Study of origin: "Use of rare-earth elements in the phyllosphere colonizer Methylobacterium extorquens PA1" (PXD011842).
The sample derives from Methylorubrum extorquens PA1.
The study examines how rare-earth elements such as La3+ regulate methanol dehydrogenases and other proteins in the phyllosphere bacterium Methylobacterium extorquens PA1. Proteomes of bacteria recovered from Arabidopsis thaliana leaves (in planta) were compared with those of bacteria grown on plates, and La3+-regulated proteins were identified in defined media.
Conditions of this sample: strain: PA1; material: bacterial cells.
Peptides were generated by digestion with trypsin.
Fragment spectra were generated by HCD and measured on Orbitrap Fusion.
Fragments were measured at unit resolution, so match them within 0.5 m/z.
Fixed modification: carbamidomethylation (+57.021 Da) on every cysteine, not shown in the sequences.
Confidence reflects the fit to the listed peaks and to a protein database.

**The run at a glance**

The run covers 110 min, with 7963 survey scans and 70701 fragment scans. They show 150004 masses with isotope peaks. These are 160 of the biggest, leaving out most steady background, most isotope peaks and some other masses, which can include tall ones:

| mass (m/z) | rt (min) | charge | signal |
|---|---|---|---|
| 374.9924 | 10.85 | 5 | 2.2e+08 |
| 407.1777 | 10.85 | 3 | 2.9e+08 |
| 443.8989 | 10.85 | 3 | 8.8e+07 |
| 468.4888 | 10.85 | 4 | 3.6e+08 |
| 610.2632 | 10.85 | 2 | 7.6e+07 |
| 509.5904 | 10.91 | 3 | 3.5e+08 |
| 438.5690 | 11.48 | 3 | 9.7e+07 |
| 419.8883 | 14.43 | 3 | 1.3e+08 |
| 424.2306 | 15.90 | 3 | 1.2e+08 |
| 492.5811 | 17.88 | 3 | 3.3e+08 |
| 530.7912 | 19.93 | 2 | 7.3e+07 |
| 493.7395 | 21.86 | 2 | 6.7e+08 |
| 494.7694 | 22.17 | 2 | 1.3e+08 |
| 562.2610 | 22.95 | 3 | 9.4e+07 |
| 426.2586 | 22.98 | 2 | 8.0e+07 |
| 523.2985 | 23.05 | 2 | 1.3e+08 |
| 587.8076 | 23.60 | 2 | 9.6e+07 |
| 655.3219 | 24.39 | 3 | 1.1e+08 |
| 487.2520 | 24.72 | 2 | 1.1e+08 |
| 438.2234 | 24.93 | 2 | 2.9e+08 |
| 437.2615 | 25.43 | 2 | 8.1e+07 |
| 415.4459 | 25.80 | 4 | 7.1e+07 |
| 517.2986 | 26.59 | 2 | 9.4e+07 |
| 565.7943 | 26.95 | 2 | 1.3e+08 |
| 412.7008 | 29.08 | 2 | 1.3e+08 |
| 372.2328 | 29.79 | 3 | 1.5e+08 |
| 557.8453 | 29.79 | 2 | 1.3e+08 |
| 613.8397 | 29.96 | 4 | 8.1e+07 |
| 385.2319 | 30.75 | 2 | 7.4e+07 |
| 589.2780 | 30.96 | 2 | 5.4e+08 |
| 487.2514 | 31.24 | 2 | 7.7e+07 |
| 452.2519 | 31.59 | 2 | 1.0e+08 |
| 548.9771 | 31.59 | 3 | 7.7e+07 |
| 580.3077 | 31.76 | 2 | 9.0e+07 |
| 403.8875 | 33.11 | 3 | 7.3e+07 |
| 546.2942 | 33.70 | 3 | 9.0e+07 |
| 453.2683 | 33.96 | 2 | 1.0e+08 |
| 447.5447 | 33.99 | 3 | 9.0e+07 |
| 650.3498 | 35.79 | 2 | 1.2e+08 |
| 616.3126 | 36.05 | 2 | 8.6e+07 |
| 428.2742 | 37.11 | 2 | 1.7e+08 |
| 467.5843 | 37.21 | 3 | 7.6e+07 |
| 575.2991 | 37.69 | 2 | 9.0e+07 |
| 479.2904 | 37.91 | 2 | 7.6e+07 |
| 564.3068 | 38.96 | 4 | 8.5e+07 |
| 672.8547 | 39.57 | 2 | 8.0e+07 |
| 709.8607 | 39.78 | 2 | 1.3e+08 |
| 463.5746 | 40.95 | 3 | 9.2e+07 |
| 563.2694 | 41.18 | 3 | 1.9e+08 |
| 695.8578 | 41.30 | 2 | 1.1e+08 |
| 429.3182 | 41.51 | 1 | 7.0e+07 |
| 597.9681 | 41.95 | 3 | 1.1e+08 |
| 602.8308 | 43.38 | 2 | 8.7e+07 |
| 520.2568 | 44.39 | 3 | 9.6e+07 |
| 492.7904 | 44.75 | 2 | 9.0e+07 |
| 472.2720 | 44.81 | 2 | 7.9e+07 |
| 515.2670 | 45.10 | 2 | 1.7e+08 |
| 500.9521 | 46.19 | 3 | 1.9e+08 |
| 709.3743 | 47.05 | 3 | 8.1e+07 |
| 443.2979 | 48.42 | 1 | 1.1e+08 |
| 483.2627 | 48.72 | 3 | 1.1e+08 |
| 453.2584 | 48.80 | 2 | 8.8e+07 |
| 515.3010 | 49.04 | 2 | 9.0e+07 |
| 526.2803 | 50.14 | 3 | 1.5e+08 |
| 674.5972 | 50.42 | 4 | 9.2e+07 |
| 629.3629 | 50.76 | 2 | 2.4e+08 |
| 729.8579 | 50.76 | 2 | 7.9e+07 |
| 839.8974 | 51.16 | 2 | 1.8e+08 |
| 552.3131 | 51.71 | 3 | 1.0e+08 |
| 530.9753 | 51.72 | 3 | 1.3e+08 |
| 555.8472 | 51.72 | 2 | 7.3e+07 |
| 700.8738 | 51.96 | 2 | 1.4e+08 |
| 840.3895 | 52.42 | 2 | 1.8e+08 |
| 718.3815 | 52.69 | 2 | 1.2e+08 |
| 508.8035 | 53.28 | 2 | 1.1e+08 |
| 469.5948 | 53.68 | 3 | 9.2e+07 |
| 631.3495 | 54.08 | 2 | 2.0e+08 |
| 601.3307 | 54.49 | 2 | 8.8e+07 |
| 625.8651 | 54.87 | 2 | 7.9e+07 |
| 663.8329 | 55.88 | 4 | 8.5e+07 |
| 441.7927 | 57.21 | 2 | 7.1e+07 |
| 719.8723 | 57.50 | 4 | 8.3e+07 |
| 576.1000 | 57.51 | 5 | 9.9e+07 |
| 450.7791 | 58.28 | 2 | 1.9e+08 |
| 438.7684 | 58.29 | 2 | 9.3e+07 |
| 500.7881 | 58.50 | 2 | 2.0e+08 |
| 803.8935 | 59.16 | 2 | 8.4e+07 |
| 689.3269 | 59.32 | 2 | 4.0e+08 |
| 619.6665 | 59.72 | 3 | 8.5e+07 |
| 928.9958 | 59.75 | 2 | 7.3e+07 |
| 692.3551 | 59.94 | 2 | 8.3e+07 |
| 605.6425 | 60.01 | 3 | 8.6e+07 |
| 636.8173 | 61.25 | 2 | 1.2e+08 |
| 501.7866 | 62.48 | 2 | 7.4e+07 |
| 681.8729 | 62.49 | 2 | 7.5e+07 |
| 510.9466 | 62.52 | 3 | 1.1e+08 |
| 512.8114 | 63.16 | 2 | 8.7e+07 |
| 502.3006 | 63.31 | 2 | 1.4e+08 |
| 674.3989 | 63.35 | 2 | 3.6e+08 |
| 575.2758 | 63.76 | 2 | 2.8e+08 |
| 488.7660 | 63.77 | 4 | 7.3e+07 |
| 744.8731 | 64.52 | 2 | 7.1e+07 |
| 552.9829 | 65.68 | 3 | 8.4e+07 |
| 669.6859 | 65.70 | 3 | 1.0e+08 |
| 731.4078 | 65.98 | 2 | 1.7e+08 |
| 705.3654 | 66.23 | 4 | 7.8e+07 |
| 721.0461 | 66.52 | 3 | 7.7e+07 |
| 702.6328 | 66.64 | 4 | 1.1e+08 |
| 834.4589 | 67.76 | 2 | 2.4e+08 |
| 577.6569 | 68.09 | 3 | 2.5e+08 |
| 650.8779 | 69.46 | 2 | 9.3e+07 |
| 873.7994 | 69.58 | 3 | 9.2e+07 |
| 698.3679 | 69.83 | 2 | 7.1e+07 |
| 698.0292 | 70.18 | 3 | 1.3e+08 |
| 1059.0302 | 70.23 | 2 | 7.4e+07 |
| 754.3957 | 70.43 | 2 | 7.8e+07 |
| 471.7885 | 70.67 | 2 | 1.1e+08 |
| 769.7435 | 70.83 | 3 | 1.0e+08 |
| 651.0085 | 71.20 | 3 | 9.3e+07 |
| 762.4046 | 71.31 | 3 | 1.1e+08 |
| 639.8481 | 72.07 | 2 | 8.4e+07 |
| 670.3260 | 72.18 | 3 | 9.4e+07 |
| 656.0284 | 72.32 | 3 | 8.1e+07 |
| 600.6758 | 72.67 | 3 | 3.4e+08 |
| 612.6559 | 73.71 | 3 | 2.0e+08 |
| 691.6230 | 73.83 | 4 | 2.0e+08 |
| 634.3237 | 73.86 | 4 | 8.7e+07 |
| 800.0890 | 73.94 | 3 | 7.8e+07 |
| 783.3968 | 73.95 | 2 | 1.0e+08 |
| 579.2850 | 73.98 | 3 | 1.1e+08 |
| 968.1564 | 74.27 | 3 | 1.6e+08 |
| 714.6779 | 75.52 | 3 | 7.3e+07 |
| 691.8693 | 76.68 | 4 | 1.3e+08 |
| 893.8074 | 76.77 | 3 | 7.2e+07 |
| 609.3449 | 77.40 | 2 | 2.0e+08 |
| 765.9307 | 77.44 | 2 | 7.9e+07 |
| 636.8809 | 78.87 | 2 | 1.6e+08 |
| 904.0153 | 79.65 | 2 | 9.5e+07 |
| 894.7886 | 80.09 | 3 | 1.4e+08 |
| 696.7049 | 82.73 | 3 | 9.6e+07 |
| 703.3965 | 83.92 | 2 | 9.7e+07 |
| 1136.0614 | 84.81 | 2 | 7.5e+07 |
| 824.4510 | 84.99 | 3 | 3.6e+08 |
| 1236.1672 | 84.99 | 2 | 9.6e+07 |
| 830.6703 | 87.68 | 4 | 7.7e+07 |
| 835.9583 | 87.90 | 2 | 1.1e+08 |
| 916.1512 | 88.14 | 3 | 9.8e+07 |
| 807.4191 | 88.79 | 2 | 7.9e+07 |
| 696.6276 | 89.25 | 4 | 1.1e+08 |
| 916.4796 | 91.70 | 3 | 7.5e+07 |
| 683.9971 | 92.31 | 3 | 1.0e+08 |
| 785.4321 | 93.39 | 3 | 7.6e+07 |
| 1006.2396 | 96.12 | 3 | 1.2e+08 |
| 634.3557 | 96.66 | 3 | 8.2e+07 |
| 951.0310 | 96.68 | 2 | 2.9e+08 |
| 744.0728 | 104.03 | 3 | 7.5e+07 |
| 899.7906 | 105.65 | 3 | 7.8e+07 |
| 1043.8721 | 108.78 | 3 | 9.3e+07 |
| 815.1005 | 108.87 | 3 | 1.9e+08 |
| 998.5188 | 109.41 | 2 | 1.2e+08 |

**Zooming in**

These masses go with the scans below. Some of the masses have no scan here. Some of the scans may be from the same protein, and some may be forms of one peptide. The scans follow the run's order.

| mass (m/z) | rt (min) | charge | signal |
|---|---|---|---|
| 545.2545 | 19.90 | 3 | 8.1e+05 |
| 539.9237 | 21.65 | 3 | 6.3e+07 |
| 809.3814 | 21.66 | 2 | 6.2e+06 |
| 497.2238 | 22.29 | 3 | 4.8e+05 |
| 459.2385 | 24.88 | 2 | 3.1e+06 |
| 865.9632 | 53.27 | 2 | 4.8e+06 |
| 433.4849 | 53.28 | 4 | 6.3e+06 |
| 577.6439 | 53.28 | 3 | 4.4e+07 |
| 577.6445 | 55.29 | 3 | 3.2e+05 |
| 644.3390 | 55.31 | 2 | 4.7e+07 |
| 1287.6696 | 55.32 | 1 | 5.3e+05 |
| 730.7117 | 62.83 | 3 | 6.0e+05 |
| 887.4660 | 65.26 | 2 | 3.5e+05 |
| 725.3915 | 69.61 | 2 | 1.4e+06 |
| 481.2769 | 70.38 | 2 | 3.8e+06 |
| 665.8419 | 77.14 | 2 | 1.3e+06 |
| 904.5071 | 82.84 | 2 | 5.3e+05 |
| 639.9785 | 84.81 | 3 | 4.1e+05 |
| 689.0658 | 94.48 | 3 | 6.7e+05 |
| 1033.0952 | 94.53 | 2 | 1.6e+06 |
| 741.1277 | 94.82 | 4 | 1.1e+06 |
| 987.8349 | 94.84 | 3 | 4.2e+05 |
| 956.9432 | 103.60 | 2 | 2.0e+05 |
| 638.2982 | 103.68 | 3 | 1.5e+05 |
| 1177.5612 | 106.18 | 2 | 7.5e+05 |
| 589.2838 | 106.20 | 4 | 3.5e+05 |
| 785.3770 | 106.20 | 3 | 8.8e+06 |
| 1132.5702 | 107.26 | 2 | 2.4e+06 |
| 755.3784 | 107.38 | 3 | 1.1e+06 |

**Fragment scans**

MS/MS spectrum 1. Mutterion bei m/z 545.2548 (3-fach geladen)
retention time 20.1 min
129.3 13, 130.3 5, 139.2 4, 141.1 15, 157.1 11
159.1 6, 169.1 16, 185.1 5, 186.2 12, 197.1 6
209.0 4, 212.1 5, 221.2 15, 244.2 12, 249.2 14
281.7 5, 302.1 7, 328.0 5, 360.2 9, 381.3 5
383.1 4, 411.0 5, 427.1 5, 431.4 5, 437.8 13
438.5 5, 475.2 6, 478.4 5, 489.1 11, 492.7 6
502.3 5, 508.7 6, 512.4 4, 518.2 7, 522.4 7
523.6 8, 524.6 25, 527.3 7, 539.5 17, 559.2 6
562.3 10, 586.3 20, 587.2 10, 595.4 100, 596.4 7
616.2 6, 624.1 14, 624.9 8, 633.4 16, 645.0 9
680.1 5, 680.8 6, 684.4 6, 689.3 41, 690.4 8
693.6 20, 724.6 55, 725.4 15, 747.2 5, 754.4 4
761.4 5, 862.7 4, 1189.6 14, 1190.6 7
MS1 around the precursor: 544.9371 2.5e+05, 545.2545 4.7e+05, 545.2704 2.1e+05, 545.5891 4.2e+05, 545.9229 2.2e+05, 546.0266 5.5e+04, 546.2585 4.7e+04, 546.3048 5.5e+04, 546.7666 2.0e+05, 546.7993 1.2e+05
Potential peptides: {"M[Oxidation]TPVPDDTQASDGRK": "99%"}
Fragment ions:
y11++	595.4
y13++	693.6
y11-H2O++	586.3
prec-H2O+++	539.5
y6	633.4
a2	221.2
y11	1189.6
b2	249.2
y9++	489.1
y5	562.3
y3	360.2
y12++	645.0
y11 iso1	1190.6
y13-H2O++	684.4
y4	475.2
y7	761.4
y7++	381.3
y5++	281.7
b4-H2O	427.1
b7-H2O	754.4

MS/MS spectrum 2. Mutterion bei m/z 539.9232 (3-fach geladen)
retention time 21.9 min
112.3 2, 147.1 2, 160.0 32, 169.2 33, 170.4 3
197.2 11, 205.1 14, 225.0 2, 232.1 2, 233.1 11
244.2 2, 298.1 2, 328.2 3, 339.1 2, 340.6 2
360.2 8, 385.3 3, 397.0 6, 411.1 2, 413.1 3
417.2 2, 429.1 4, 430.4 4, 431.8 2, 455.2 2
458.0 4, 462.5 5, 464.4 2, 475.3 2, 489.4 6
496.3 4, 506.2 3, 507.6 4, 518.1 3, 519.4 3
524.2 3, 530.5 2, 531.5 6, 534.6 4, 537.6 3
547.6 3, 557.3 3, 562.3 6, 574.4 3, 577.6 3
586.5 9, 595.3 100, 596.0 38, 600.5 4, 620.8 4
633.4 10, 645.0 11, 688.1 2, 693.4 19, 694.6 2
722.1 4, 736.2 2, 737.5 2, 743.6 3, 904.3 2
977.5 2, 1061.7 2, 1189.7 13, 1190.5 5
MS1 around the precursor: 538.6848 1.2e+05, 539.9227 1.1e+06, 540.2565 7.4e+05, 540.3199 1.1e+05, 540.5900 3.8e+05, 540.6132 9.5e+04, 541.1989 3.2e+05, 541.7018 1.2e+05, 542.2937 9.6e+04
Relative to scan 1, the neutral mass is about 15.99 Da lighter. Shared peaks include scan 1's y4, y5, y6, y9++, y11, y11++, y12++ and y13++. Moved by the same mass: that scan's b2 to 233.1.
Potential peptides: {"MTPVPDDTQASDGRK": "99%"}
Fragment ions:
y11++	595.3
y13++	693.4
a2	205.1
y11	1189.7
y12++	645.0
b2	233.1
y6	633.4
y11-H2O++	586.5
y3	360.2
y5	562.3
y9++	489.4
y11 iso1	1190.5
y8++	431.8
y9	977.5
y1	147.1
y4	475.3

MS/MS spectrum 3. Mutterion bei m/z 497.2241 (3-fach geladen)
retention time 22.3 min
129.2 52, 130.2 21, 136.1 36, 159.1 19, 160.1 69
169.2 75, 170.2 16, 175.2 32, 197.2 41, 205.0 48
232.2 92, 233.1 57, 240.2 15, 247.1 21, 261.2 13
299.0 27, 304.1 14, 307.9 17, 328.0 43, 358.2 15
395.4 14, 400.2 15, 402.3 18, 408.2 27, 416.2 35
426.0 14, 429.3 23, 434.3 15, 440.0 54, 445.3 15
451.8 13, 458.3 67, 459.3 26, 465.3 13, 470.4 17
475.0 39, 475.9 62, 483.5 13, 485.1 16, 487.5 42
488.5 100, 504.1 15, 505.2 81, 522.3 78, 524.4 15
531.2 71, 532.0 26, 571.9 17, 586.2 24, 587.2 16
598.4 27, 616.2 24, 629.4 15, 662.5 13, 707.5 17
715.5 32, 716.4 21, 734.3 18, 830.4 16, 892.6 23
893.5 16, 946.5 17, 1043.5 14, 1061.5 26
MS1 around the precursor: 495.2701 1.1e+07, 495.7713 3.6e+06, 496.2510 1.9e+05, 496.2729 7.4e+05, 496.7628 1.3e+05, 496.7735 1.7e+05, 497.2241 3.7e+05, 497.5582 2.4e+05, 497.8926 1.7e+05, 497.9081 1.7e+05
Against scan 2, the neutral mass is about 128.10 Da lighter. Moved by the same mass, divided by the ion's charge: that scan's y3 to 232.2 (y2 here), y5 to 434.3 (y4 here), y6 to 505.2 (y5 here), y11 to 1061.5 (y10 here), y11++ to 531.2 (y10++ here).
Potential peptides: {"MTPVPDDTQASDGR": "99%"}
Fragment ions:
y2	232.2
y5	505.2
y10++	531.2
a2	205.0
y4-H2O or y8-H2O++	416.2
y1	175.2
y10	1061.5
b4	429.3
y7	734.3
y12++	629.4
y4	434.3
y10-H2O	1043.5

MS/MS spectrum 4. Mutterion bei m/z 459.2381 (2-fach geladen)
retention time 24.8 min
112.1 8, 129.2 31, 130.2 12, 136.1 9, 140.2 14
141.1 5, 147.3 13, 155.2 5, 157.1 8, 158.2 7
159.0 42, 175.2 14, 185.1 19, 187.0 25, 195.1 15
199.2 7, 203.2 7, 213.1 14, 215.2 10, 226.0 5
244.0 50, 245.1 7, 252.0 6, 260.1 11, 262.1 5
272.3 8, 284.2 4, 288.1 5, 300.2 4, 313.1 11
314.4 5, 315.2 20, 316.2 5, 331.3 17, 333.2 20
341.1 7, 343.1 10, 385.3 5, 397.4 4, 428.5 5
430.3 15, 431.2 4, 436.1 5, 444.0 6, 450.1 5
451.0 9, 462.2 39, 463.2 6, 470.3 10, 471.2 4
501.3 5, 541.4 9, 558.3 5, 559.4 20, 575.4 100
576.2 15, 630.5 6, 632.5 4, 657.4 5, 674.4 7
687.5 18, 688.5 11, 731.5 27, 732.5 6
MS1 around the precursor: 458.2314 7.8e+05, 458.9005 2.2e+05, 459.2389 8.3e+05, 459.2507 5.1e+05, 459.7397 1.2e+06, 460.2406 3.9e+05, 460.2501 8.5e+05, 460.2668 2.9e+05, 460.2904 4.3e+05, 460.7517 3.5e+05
Potential peptides: {"DAGVIEASR": "99%"}
Fragment ions:
y5	575.4
b3	244.0
a2	159.0
y4	462.2
y7	731.5
b2	187.0
y3-H2O or a4	315.2
y3	333.2
y5 iso1	576.2
y1	175.2
b4	343.1
y1-H2O	157.1
y6	674.4
y4 iso1	463.2
y7 iso1	732.5
y5-NH3	558.3
y6-NH3	657.4
y2	262.1

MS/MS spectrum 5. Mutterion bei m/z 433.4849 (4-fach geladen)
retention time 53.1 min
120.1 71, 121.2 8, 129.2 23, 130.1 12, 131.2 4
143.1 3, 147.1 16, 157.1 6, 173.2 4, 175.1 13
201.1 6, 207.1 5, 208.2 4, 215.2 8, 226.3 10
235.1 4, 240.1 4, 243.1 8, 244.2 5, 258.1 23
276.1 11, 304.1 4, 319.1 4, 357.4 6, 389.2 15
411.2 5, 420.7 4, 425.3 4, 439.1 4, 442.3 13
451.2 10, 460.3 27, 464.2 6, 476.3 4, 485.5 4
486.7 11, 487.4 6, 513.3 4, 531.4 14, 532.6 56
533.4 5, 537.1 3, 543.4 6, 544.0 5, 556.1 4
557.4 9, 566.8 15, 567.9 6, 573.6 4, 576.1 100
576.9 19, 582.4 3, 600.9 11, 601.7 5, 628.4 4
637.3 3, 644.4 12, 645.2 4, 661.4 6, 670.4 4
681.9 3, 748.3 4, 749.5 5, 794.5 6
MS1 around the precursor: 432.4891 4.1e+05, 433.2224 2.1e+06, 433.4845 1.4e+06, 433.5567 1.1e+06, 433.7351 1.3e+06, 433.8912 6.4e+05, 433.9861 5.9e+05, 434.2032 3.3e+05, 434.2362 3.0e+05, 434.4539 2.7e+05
Potential peptides: {"KDDTALKAEIDAALEK": "99%"}
Fragment ions:
y4 or b4	460.3
y2-H2O	258.1
y1-H2O	129.2
y1	147.1
y3	389.2
y5 or b5	531.4
y4-H2O or b4-H2O	442.3
b6	644.4
b11++ or y11++	600.9
y2	276.1
b9++	486.7
b10++	543.4

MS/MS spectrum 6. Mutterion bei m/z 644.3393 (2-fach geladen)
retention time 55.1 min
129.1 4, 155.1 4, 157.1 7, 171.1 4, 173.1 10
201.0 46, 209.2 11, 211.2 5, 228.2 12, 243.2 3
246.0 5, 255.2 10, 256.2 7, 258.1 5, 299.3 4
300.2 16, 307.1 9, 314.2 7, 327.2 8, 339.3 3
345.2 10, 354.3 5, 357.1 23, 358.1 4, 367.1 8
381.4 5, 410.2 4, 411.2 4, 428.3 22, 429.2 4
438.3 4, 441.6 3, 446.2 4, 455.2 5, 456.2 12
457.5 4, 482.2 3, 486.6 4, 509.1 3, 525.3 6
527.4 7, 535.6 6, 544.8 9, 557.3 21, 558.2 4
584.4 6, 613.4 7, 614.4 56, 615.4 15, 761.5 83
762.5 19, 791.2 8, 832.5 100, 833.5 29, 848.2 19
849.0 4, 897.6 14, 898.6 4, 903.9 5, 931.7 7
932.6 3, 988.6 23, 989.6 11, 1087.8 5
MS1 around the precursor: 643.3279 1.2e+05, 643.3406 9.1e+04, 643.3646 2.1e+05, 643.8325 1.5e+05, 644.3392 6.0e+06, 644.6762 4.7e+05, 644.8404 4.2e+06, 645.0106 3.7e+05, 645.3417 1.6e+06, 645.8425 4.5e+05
Potential peptides: {"AEVGVAFGPDVAR": "99%"}
Fragment ions:
y8	832.5
y7	761.5
y6	614.4
b2	201.0
y8 iso1	833.5
y10	988.6
b4	357.1
a5	428.3
y5	557.3
y7 iso1	762.5
b3	300.2
y6 iso1	615.4
b5	456.2
y2-H2O	228.2
y10 iso1	989.6
y3	345.2
a2	173.1
y3-H2O	327.2
b6	527.4
y1-H2O	157.1
y7++	381.4
y2	246.0
y11	1087.8
y5 iso1	558.2
b4 iso1	358.1
b5-H2O	438.3
b4-H2O	339.3

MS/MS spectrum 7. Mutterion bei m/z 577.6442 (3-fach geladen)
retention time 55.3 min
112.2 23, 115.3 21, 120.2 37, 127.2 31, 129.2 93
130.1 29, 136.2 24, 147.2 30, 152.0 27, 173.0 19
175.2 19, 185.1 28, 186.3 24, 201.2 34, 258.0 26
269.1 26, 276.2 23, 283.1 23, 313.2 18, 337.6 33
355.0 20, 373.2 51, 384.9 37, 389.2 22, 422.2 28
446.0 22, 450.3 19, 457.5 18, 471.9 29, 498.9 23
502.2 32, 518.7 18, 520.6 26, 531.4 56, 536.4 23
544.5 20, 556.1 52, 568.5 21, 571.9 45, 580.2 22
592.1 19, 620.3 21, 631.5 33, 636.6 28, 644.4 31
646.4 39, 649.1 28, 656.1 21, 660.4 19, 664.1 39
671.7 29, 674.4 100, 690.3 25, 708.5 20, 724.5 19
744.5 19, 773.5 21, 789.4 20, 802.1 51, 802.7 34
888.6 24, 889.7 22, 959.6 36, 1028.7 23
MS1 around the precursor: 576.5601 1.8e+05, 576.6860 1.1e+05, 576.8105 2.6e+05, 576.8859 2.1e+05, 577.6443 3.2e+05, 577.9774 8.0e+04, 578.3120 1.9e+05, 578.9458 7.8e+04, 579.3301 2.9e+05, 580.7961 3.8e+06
The same neutral mass as scan 5, in a different charge state, but 2 min later. Recurring here: that scan's b6, y1, y2 and y3.
Potential peptides: {"KDDTALKAEIDAALEK": "99%"}
Fragment ions:
y1-H2O	129.2
y5	531.4
y15++	802.1
prec-H2O+++	571.9
y6	646.4
y9	959.6
b6	644.4
y1	147.2
y12++ or b12++	636.6
b8++	422.2
y8	888.6
y2	276.2
y3	389.2
y10++	544.5
b11-H2O++ or y11-H2O++	592.1
y14++ or a7	744.5

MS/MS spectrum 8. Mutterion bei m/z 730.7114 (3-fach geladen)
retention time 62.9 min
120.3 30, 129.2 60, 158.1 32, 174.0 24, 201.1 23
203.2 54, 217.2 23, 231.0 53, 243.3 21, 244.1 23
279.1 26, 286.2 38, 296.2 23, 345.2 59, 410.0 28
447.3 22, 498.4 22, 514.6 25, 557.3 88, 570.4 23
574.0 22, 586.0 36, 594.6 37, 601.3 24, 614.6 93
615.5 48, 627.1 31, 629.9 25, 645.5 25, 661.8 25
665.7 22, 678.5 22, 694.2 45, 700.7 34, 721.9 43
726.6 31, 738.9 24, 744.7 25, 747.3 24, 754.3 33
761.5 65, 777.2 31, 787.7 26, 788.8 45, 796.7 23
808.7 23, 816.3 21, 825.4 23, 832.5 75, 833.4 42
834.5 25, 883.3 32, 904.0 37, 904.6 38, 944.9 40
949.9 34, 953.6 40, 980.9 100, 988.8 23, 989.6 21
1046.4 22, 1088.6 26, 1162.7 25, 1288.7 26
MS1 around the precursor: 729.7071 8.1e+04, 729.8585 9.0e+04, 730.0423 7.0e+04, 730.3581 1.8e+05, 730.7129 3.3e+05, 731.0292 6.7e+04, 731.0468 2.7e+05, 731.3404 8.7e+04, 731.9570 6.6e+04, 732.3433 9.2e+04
Against scan 6, this peptide measures about 902.45 Da heavier. Recurring here: that scan's y3, y5, y6, y7 and y8.
Potential peptides: {"MVSEVATGKAEVGVAFGPDVAR": "90%"}
Fragment ions:
y20++	980.9
y6	614.6
y5	557.3
y8	832.5
y7	761.5
y3	345.2
a2	203.2
y4++ or b2	231.0
y6 iso1	615.5
b16++	788.8
y8 iso1	833.4
immonium F	120.3
y16++	787.7
b4	447.3

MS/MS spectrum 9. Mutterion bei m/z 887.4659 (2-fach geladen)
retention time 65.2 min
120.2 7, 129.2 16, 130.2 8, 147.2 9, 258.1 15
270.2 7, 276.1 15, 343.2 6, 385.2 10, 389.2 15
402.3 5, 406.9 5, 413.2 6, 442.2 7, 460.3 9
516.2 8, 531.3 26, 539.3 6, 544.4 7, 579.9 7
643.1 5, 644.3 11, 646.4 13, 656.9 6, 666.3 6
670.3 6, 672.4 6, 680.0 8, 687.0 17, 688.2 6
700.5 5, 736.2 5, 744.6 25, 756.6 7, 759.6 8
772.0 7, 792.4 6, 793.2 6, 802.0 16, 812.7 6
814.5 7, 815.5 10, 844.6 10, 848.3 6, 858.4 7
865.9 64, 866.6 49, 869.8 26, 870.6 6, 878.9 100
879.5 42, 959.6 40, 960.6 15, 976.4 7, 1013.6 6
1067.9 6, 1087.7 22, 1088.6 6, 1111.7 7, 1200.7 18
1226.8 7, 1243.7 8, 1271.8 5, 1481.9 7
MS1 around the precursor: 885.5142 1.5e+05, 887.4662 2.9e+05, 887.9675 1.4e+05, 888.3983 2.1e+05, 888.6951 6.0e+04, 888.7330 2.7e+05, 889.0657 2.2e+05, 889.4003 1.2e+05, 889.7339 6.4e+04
Relative to scan 7, this peptide measures about 43.01 Da heavier. The peaks in common include that scan's y1, y2, y3, y5, y6, y9, y10++ and y15++.
Potential peptides: {"[Carbamyl]-KDDTALKAEIDAALEK": "65%", "K[Carbamyl]DDTALKAEIDAALEK": "20%"}
These differ only in where the modification sits.
Fragment ions under the best match:
prec-H2O++	878.9
y9	959.6
y5	531.3
y14++	744.6
y10	1087.7
y11	1200.7
y13++	687.0
y1-H2O	129.2
y15++	802.0
y2	276.1
y2-H2O	258.1
y9 iso1	960.6
y3	389.2
y6	646.4
b7	815.5
b3-NH3	385.2
y1	147.2
y4	460.3
b11	1243.7
y7	759.6
y10++	544.4
b10-NH3	1111.7
a8	858.4
b11-NH3	1226.8
b14-NH3	1481.9
b2-NH3	270.2
b6-NH3	670.3
y10 iso1	1088.6
y8-H2O	870.6
y12	1271.8
b3	402.3

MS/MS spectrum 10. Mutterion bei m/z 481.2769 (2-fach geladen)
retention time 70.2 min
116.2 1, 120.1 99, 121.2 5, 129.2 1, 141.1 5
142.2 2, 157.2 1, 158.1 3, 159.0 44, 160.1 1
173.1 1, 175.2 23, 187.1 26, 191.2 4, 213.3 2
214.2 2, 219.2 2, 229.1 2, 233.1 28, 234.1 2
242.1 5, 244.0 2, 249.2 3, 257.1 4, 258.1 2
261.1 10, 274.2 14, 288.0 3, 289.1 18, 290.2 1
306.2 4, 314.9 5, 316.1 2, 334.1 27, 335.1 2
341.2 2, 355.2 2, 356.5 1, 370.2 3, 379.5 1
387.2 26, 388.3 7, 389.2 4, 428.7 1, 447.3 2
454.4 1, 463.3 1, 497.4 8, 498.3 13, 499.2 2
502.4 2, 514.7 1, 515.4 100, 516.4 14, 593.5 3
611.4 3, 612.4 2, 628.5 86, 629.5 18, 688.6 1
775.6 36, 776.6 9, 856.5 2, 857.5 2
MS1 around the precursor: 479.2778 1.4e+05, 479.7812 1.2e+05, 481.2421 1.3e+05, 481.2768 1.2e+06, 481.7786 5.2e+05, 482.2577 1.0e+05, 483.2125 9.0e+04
Potential peptides: {"DAFLQLVR": "99%"}
Fragment ions:
y4	515.4
immonium F	120.1
y5	628.5
a2	159.0
y6	775.6
b3	334.1
y3	387.2
b2	187.1
y1	175.2
y5 iso1	629.5
y4 iso1	516.4
y2	274.2
y4-NH3	498.3
y6 iso1	776.6
y4-H2O	497.4
y5++	314.9
y2-NH3	257.1
a3	306.2
y5-NH3	611.4
y3-NH3	370.2
y1-NH3	158.1
b4	447.3
y4-NH3 iso1	499.2
y5-NH3 iso1	612.4

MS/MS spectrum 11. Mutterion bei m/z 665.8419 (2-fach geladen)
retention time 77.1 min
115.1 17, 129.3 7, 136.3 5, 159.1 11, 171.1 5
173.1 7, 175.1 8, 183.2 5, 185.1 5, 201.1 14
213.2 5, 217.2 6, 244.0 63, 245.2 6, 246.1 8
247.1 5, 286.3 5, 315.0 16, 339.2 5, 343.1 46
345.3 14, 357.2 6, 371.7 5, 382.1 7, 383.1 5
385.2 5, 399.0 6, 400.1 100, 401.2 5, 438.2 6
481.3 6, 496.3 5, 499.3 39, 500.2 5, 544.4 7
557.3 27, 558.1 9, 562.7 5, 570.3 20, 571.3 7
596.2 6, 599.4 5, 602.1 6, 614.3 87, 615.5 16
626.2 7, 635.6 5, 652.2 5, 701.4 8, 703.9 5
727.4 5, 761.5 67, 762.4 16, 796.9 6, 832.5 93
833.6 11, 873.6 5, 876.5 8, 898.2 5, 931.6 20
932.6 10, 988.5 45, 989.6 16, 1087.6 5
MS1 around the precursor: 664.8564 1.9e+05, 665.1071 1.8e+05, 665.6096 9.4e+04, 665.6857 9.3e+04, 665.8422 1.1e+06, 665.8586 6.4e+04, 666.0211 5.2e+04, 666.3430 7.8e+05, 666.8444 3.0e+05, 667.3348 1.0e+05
Relative to scan 6, the neutral mass is about 43.01 Da heavier. The peaks in common include scan 6's y2, y3, y5, y6, y7, y8, y10 and y11. Shifted by that mass: that scan's b2 to 244.0, b3 to 343.1, b4 to 400.1, b5 to 499.3, b6 to 570.3.
Potential peptides: {"[Carbamyl]-AEVGVAFGPDVAR": "90%"}
Fragment ions:
b4	400.1
y8	832.5
y6	614.3
y7	761.5
b2	244.0
b3	343.1
y10	988.5
b5	499.3
y5	557.3
y9	931.6
b6	570.3
b1	115.1
y7 iso1	762.4
y10 iso1	989.6
y6 iso1	615.5
y3	345.3
y8 iso1	833.6
y9 iso1	932.6
y5 iso1	558.1
y1	175.1
y2	246.1
b6 iso1	571.3
b4-H2O	382.1
y11++	544.4
b5-H2O	481.3
b4 iso1	401.2
y11	1087.6
b5 iso1	500.2

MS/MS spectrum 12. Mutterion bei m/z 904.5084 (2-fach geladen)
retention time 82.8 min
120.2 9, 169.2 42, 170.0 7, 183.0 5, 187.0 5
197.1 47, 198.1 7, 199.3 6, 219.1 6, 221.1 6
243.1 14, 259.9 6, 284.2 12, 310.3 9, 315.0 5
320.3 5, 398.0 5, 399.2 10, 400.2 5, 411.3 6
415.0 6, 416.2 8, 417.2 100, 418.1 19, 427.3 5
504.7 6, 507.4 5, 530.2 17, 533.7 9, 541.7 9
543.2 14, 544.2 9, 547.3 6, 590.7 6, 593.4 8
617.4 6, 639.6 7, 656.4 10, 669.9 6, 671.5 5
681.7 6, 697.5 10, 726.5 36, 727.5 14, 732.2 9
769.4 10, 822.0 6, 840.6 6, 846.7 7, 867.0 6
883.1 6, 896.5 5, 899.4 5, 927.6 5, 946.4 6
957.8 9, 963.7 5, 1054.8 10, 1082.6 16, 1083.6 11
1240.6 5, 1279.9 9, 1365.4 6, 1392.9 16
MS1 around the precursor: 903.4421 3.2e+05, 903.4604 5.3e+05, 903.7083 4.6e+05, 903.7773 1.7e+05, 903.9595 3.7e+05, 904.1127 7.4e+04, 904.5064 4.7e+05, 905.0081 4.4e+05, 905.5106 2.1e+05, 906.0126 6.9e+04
Potential peptides: {"IEAILKEEGVPVLPVSN[Deamidated]": "95%"}
Fragment ions:
y4	417.2
y7	726.5
y4 iso1	418.1
y5	530.2
b10	1082.6
y7 iso1	727.5
b2	243.1
b10 iso1	1083.6
a7	769.4
a4 or y4-H2O	399.2
b10++	541.7
y2	221.1
b4	427.3
y3	320.3

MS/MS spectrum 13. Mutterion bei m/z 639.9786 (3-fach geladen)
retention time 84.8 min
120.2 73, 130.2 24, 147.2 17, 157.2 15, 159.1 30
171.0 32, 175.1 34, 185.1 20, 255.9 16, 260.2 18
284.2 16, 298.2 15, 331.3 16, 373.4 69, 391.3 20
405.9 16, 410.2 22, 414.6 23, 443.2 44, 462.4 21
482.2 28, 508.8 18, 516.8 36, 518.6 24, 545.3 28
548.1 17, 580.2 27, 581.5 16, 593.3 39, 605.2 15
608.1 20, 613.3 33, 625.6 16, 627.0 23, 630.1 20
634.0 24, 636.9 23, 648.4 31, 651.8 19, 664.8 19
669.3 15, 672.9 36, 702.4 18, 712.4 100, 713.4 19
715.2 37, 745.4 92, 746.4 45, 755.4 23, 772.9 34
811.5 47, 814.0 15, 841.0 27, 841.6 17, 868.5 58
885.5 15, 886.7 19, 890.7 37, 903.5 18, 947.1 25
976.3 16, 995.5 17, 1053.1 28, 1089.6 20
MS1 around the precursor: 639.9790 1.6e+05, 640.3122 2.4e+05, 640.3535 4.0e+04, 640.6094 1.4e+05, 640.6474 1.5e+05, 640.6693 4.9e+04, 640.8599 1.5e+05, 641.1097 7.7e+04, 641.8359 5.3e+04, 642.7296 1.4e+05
Potential peptides: {"[Carbamyl]-DVSHMVVGFGTPGEAMLK": "75%"}
Fragment ions:
b6	712.4
y7	745.4
immonium F	120.2
y7++ or y3-H2O	373.4
b8	868.5
b7	811.5
y7 iso1	746.4
b5	613.3
y6	648.4
b1	159.1
b4	482.2
y11-H2O++	545.3
b12-H2O++	627.0
b15-H2O++	755.4
y4	462.4
y3	391.3
b17++	886.7
b6 iso1	713.4
y2	260.2
y9	903.5
y1	147.2
y9-H2O	885.5

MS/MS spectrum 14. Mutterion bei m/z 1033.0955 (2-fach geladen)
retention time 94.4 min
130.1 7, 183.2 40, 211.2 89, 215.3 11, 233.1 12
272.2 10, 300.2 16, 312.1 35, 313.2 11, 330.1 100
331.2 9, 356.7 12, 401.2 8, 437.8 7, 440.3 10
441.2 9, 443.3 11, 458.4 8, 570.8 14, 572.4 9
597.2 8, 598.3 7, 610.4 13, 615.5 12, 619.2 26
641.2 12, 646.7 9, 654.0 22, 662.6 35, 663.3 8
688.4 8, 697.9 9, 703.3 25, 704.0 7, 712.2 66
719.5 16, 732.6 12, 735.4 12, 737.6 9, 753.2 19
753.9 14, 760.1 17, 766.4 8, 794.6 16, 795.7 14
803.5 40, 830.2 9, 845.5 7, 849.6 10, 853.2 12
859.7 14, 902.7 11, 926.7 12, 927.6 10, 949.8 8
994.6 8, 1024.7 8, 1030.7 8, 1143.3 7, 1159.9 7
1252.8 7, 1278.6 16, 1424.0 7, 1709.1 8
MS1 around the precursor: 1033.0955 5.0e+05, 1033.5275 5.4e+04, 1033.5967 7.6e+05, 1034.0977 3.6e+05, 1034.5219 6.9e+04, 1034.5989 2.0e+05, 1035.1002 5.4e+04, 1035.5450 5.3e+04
Potential peptides: {"WLGTLAQRPAASAVLSLPLT": "99%"}
Fragment ions:
y3	330.1
b14++ or y14++	712.2
y3-H2O	312.1
b13++	662.6
b2	300.2
y13-NH3	1278.6
y2	233.1
b8	926.7
y2-H2O	215.3
y4	443.3
a2	272.2
b4-H2O	440.3
b4	458.4
y17	1709.1
b12	1252.8
y14	1424.0

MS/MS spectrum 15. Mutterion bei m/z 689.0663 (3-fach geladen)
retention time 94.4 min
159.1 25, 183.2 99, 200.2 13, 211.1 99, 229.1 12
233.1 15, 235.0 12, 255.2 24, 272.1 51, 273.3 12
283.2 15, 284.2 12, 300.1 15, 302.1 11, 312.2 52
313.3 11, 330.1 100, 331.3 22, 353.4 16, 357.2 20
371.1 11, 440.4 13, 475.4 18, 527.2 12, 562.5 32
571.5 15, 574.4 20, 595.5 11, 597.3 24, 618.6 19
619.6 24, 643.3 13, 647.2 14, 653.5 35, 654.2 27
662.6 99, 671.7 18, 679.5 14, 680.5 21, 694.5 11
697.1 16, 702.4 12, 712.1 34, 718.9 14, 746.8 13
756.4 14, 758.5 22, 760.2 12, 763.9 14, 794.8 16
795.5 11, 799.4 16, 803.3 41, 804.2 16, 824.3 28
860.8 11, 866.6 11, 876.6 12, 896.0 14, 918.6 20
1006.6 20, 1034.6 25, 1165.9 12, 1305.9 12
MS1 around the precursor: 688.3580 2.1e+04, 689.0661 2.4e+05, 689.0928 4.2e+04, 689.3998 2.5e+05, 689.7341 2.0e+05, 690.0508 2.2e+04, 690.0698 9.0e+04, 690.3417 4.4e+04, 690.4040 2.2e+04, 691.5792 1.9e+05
Same neutral mass as scan 14, in a different charge state and at about the same time. Shared peaks include that scan's b2, b13++, y2 and y3.
Potential peptides: {"WLGTLAQRPAASAVLSLPLT": "90%"}
Fragment ions:
y3	330.1
b13++	662.6
y3-H2O	312.2
a2	272.1
b16-H2O++ or b16-NH3++	803.3
b13-H2O++	653.5
b14++	712.1
immonium W	159.1
b3	357.2
b11-H2O++	574.4
b9-NH3	1006.6
b2	300.1
y2	233.1
b5	571.5
y6	643.3

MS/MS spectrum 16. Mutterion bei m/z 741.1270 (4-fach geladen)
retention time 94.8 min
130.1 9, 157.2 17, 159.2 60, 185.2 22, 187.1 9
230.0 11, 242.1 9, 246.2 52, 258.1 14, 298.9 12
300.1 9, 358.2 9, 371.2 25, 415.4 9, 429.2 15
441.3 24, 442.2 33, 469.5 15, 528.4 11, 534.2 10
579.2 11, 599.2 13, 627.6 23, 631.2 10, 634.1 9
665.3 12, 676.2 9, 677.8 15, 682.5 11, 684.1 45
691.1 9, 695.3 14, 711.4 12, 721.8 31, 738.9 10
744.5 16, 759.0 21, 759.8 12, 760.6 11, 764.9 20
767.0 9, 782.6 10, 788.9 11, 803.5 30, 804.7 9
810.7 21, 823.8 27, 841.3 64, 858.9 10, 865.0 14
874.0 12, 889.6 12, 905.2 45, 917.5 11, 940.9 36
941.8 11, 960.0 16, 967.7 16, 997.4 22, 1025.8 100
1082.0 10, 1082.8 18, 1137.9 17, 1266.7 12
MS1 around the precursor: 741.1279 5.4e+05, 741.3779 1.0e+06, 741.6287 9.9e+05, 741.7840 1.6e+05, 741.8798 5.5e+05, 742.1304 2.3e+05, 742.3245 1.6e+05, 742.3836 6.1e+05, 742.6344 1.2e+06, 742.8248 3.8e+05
Potential peptides: {"ALWALDELGLAYEHIEAGGAHGIVNDAR": "99%"}
Fragment ions:
y20++	1025.8
immonium W	159.2
y2	246.2
y17++	905.2
y20+++	684.1
y18++	940.9
b4	442.2
y21+++	721.8
y23+++	803.5
y16++	823.8
b3	371.2
y8++	441.3
y18+++	627.6
b2	185.2
y19++	997.4
y22+++	764.9
a2 or y1-H2O	157.2
y7	744.5
y13	1266.7
y19+++	665.3
y21++	1082.0
y13++	634.1

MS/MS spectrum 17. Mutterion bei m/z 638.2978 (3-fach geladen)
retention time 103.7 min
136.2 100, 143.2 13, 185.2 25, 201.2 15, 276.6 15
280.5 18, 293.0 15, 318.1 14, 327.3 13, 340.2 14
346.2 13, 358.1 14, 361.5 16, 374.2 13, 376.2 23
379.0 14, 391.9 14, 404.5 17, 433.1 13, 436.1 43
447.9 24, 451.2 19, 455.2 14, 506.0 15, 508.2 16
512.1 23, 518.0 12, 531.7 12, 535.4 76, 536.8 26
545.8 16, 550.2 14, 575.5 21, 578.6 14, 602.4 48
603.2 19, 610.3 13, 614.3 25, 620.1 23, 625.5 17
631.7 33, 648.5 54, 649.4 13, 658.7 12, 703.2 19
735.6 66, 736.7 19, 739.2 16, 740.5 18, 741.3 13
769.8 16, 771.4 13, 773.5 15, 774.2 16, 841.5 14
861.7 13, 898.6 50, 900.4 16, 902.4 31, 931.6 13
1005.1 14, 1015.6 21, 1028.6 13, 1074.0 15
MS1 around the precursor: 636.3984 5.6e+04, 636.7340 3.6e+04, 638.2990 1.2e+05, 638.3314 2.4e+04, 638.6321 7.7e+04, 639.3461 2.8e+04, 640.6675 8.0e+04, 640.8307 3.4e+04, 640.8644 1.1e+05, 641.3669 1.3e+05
Potential peptides: {"YEEDMAYLYSLVNFR": "99%"}
Fragment ions:
immonium Y	136.2
y4	535.4
y6	735.6
y5	648.5
y7	898.6
y3	436.1
b7	902.4
b8	1015.6
y6 iso1	736.7
y5 iso1	649.4

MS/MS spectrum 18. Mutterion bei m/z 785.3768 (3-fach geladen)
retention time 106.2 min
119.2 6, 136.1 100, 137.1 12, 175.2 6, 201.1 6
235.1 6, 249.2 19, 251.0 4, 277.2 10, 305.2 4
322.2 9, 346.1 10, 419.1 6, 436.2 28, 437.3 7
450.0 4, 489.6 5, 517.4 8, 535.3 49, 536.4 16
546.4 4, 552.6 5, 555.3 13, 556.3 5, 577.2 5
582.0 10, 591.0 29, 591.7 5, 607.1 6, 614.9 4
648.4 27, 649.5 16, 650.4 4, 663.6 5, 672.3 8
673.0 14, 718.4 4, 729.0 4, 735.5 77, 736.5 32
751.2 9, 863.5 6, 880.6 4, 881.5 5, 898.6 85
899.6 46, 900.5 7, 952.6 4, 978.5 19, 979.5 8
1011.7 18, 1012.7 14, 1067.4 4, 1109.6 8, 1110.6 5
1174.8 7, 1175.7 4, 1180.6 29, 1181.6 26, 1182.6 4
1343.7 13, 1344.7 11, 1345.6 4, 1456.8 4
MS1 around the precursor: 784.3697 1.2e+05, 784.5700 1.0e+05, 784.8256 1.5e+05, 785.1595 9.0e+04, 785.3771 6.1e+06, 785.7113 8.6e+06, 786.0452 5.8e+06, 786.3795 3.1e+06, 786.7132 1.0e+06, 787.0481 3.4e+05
Relative to scan 17, this peptide measures about 441.24 Da heavier. Recurring here: scan 17's y3, y4, y5, y6 and y7. Shifted by that mass: scan 17's b7 to 1343.7 (b11 here), b8 to 1456.8 (b12 here).
Potential peptides: {"DIGRYEEDMAYLYSLVNFR": "99%"}
Fragment ions:
immonium Y	136.1
y7	898.6
y6	735.5
y4	535.3
y7 iso1	899.6
y6 iso1	736.5
b10++	591.0
b10	1180.6
y3	436.2
y5	648.4
b10 iso1	1181.6
b8	978.5
y8	1011.7
y4 iso1	536.4
y8 iso1	1012.7
b11	1343.7
b9++	555.3
b11 iso1	1344.7
b10-H2O++	582.0
y2	322.2
b8 iso1	979.5
b9	1109.6
b11++	672.3
y4-H2O	517.4
y3 iso1	437.3
y9	1174.8
y1	175.2
a2	201.1
b7	863.5
b9 iso1	1110.6
y7-NH3	881.5
b9-H2O++	546.4
y7-H2O	880.6
b12	1456.8
y7++	450.0
y9 iso1	1175.7
b12++	729.0
y2-NH3	305.2
y6-NH3	718.4

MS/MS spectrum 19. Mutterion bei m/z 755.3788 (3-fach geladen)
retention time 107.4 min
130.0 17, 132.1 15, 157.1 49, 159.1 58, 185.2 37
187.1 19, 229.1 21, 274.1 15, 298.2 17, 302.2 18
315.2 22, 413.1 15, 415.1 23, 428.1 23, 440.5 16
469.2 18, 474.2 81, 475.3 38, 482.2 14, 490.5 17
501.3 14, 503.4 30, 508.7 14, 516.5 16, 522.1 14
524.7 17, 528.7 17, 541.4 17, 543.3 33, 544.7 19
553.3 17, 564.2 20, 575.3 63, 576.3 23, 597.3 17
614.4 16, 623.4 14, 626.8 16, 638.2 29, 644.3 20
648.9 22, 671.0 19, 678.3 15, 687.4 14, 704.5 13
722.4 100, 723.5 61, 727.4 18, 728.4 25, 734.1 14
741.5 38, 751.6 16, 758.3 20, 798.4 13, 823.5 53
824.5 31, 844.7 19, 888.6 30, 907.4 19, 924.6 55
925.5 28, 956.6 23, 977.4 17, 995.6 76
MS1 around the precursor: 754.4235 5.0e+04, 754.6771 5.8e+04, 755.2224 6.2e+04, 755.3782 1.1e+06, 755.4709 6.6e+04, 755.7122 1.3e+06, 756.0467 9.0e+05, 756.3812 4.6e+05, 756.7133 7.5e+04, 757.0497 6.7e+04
Potential peptides: {"ALIDQWLDWQATTFTPAMR": "99%"}
Fragment ions:
y6	722.4
y4	474.2
y9	995.6
y5	575.3
y6 iso1	723.5
immonium W	159.1
y8	924.6
y7	823.5
a2 or y1-H2O	157.1
b2	185.2
y7 iso1	824.5
y8 iso1	925.5
y5 iso1	576.3
b11++	671.0
b6	727.4
b3	298.2
b5	541.4
b4	413.1

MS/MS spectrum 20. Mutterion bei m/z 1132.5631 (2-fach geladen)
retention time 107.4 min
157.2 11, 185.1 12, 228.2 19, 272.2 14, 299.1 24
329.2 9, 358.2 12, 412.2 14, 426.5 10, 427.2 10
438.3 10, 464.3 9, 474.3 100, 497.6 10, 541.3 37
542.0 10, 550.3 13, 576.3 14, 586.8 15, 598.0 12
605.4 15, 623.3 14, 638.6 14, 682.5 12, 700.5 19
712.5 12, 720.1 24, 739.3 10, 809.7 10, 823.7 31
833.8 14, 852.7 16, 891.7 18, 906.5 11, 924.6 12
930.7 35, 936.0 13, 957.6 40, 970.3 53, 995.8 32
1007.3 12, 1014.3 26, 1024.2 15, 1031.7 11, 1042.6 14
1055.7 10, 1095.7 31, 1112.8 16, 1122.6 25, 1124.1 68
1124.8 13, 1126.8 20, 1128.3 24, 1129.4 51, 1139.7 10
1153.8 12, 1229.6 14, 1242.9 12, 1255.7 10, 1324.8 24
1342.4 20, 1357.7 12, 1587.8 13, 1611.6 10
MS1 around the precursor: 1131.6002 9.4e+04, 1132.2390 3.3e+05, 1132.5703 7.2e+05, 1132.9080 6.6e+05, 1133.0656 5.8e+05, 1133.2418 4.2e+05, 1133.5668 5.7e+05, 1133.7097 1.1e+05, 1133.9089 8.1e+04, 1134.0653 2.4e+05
The same neutral mass as scan 19, at another charge and at about the same time. Recurring here: that scan's b2, b5, y4, y7, y8 and y9.
Potential peptides: {"ALIDQWLDWQATTFTPAMR": "90%"}
Fragment ions:
y4	474.3
prec-H2O++	1124.1
b5	541.3
y9	995.8
y7	823.7
b2	185.1
y8	924.6

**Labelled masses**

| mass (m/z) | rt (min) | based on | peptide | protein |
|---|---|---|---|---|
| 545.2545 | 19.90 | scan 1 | M[Oxidation]TPVPDDTQASDGRK | mxaJ |
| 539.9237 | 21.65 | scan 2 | MTPVPDDTQASDGRK | mxaJ |
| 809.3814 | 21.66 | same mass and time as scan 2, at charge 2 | MTPVPDDTQASDGRK | mxaJ |
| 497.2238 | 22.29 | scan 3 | MTPVPDDTQASDGR | mxaJ |
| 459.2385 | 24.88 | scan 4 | DAGVIEASR | Glutathione S-transferase domain (B7KT35) |
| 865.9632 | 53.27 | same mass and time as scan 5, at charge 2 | KDDTALKAEIDAALEK | mxaJ |
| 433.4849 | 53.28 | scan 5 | KDDTALKAEIDAALEK | mxaJ |
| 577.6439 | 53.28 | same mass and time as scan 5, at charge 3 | KDDTALKAEIDAALEK | mxaJ |
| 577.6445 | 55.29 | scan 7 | KDDTALKAEIDAALEK | mxaJ |
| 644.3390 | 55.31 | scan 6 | AEVGVAFGPDVAR | mxaJ |
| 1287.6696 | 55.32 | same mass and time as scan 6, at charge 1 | AEVGVAFGPDVAR | mxaJ |
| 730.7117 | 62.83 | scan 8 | MVSEVATGKAEVGVAFGPDVAR | mxaJ |
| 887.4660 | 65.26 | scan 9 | [Carbamyl]-KDDTALKAEIDAALEK (site uncertain) | mxaJ |
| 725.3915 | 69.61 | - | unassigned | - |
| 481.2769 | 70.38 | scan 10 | DAFLQLVR | Glutathione S-transferase domain (B7KT35) |
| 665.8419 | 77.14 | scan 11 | [Carbamyl]-AEVGVAFGPDVAR | mxaJ |
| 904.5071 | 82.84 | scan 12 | IEAILKEEGVPVLPVSN[Deamidated] | mxaJ |
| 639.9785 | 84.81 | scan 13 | [Carbamyl]-DVSHMVVGFGTPGEAMLK (uncertain) | mxaJ, if the peptide is right |
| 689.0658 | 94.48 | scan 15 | WLGTLAQRPAASAVLSLPLT | Glutathione S-transferase domain (B7KT35) |
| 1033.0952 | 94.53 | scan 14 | WLGTLAQRPAASAVLSLPLT | Glutathione S-transferase domain (B7KT35) |
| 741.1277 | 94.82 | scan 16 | ALWALDELGLAYEHIEAGGAHGIVNDAR | Glutathione S-transferase domain (B7KT35) |
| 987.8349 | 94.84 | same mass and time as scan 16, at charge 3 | ALWALDELGLAYEHIEAGGAHGIVNDAR | Glutathione S-transferase domain (B7KT35) |
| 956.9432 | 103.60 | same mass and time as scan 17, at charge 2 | YEEDMAYLYSLVNFR | mxaJ |
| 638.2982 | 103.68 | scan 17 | YEEDMAYLYSLVNFR | mxaJ |
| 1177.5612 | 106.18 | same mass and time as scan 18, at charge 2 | DIGRYEEDMAYLYSLVNFR | mxaJ |
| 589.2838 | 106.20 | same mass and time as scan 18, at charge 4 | DIGRYEEDMAYLYSLVNFR | mxaJ |
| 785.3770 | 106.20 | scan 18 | DIGRYEEDMAYLYSLVNFR | mxaJ |
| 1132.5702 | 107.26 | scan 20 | ALIDQWLDWQATTFTPAMR | Glutathione S-transferase domain (B7KT35) |
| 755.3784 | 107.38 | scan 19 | ALIDQWLDWQATTFTPAMR | Glutathione S-transferase domain (B7KT35) |

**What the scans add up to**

- Scans 1, 2, 3, 5, 6, 7, 8, 9, 11, 12, 17 and 18: 8 peptides of Methanol oxidation protein MxaJ (mxaJ, A0A2N9AKP6, Methylorubrum extorquens). These scans cover residues 173-191, 205-226, 237-251, 264-279 and 284-300 of its 300 residues. Scan 13 may belong here too.
- Scans 4, 10, 14, 15, 16, 19 and 20: 5 peptides of Glutathione S-transferase domain (Mchl_3227, B7KT35, Methylorubrum extorquens). These scans cover residues 17-44, 92-118, 125-133 and 188-207 of its 207 residues.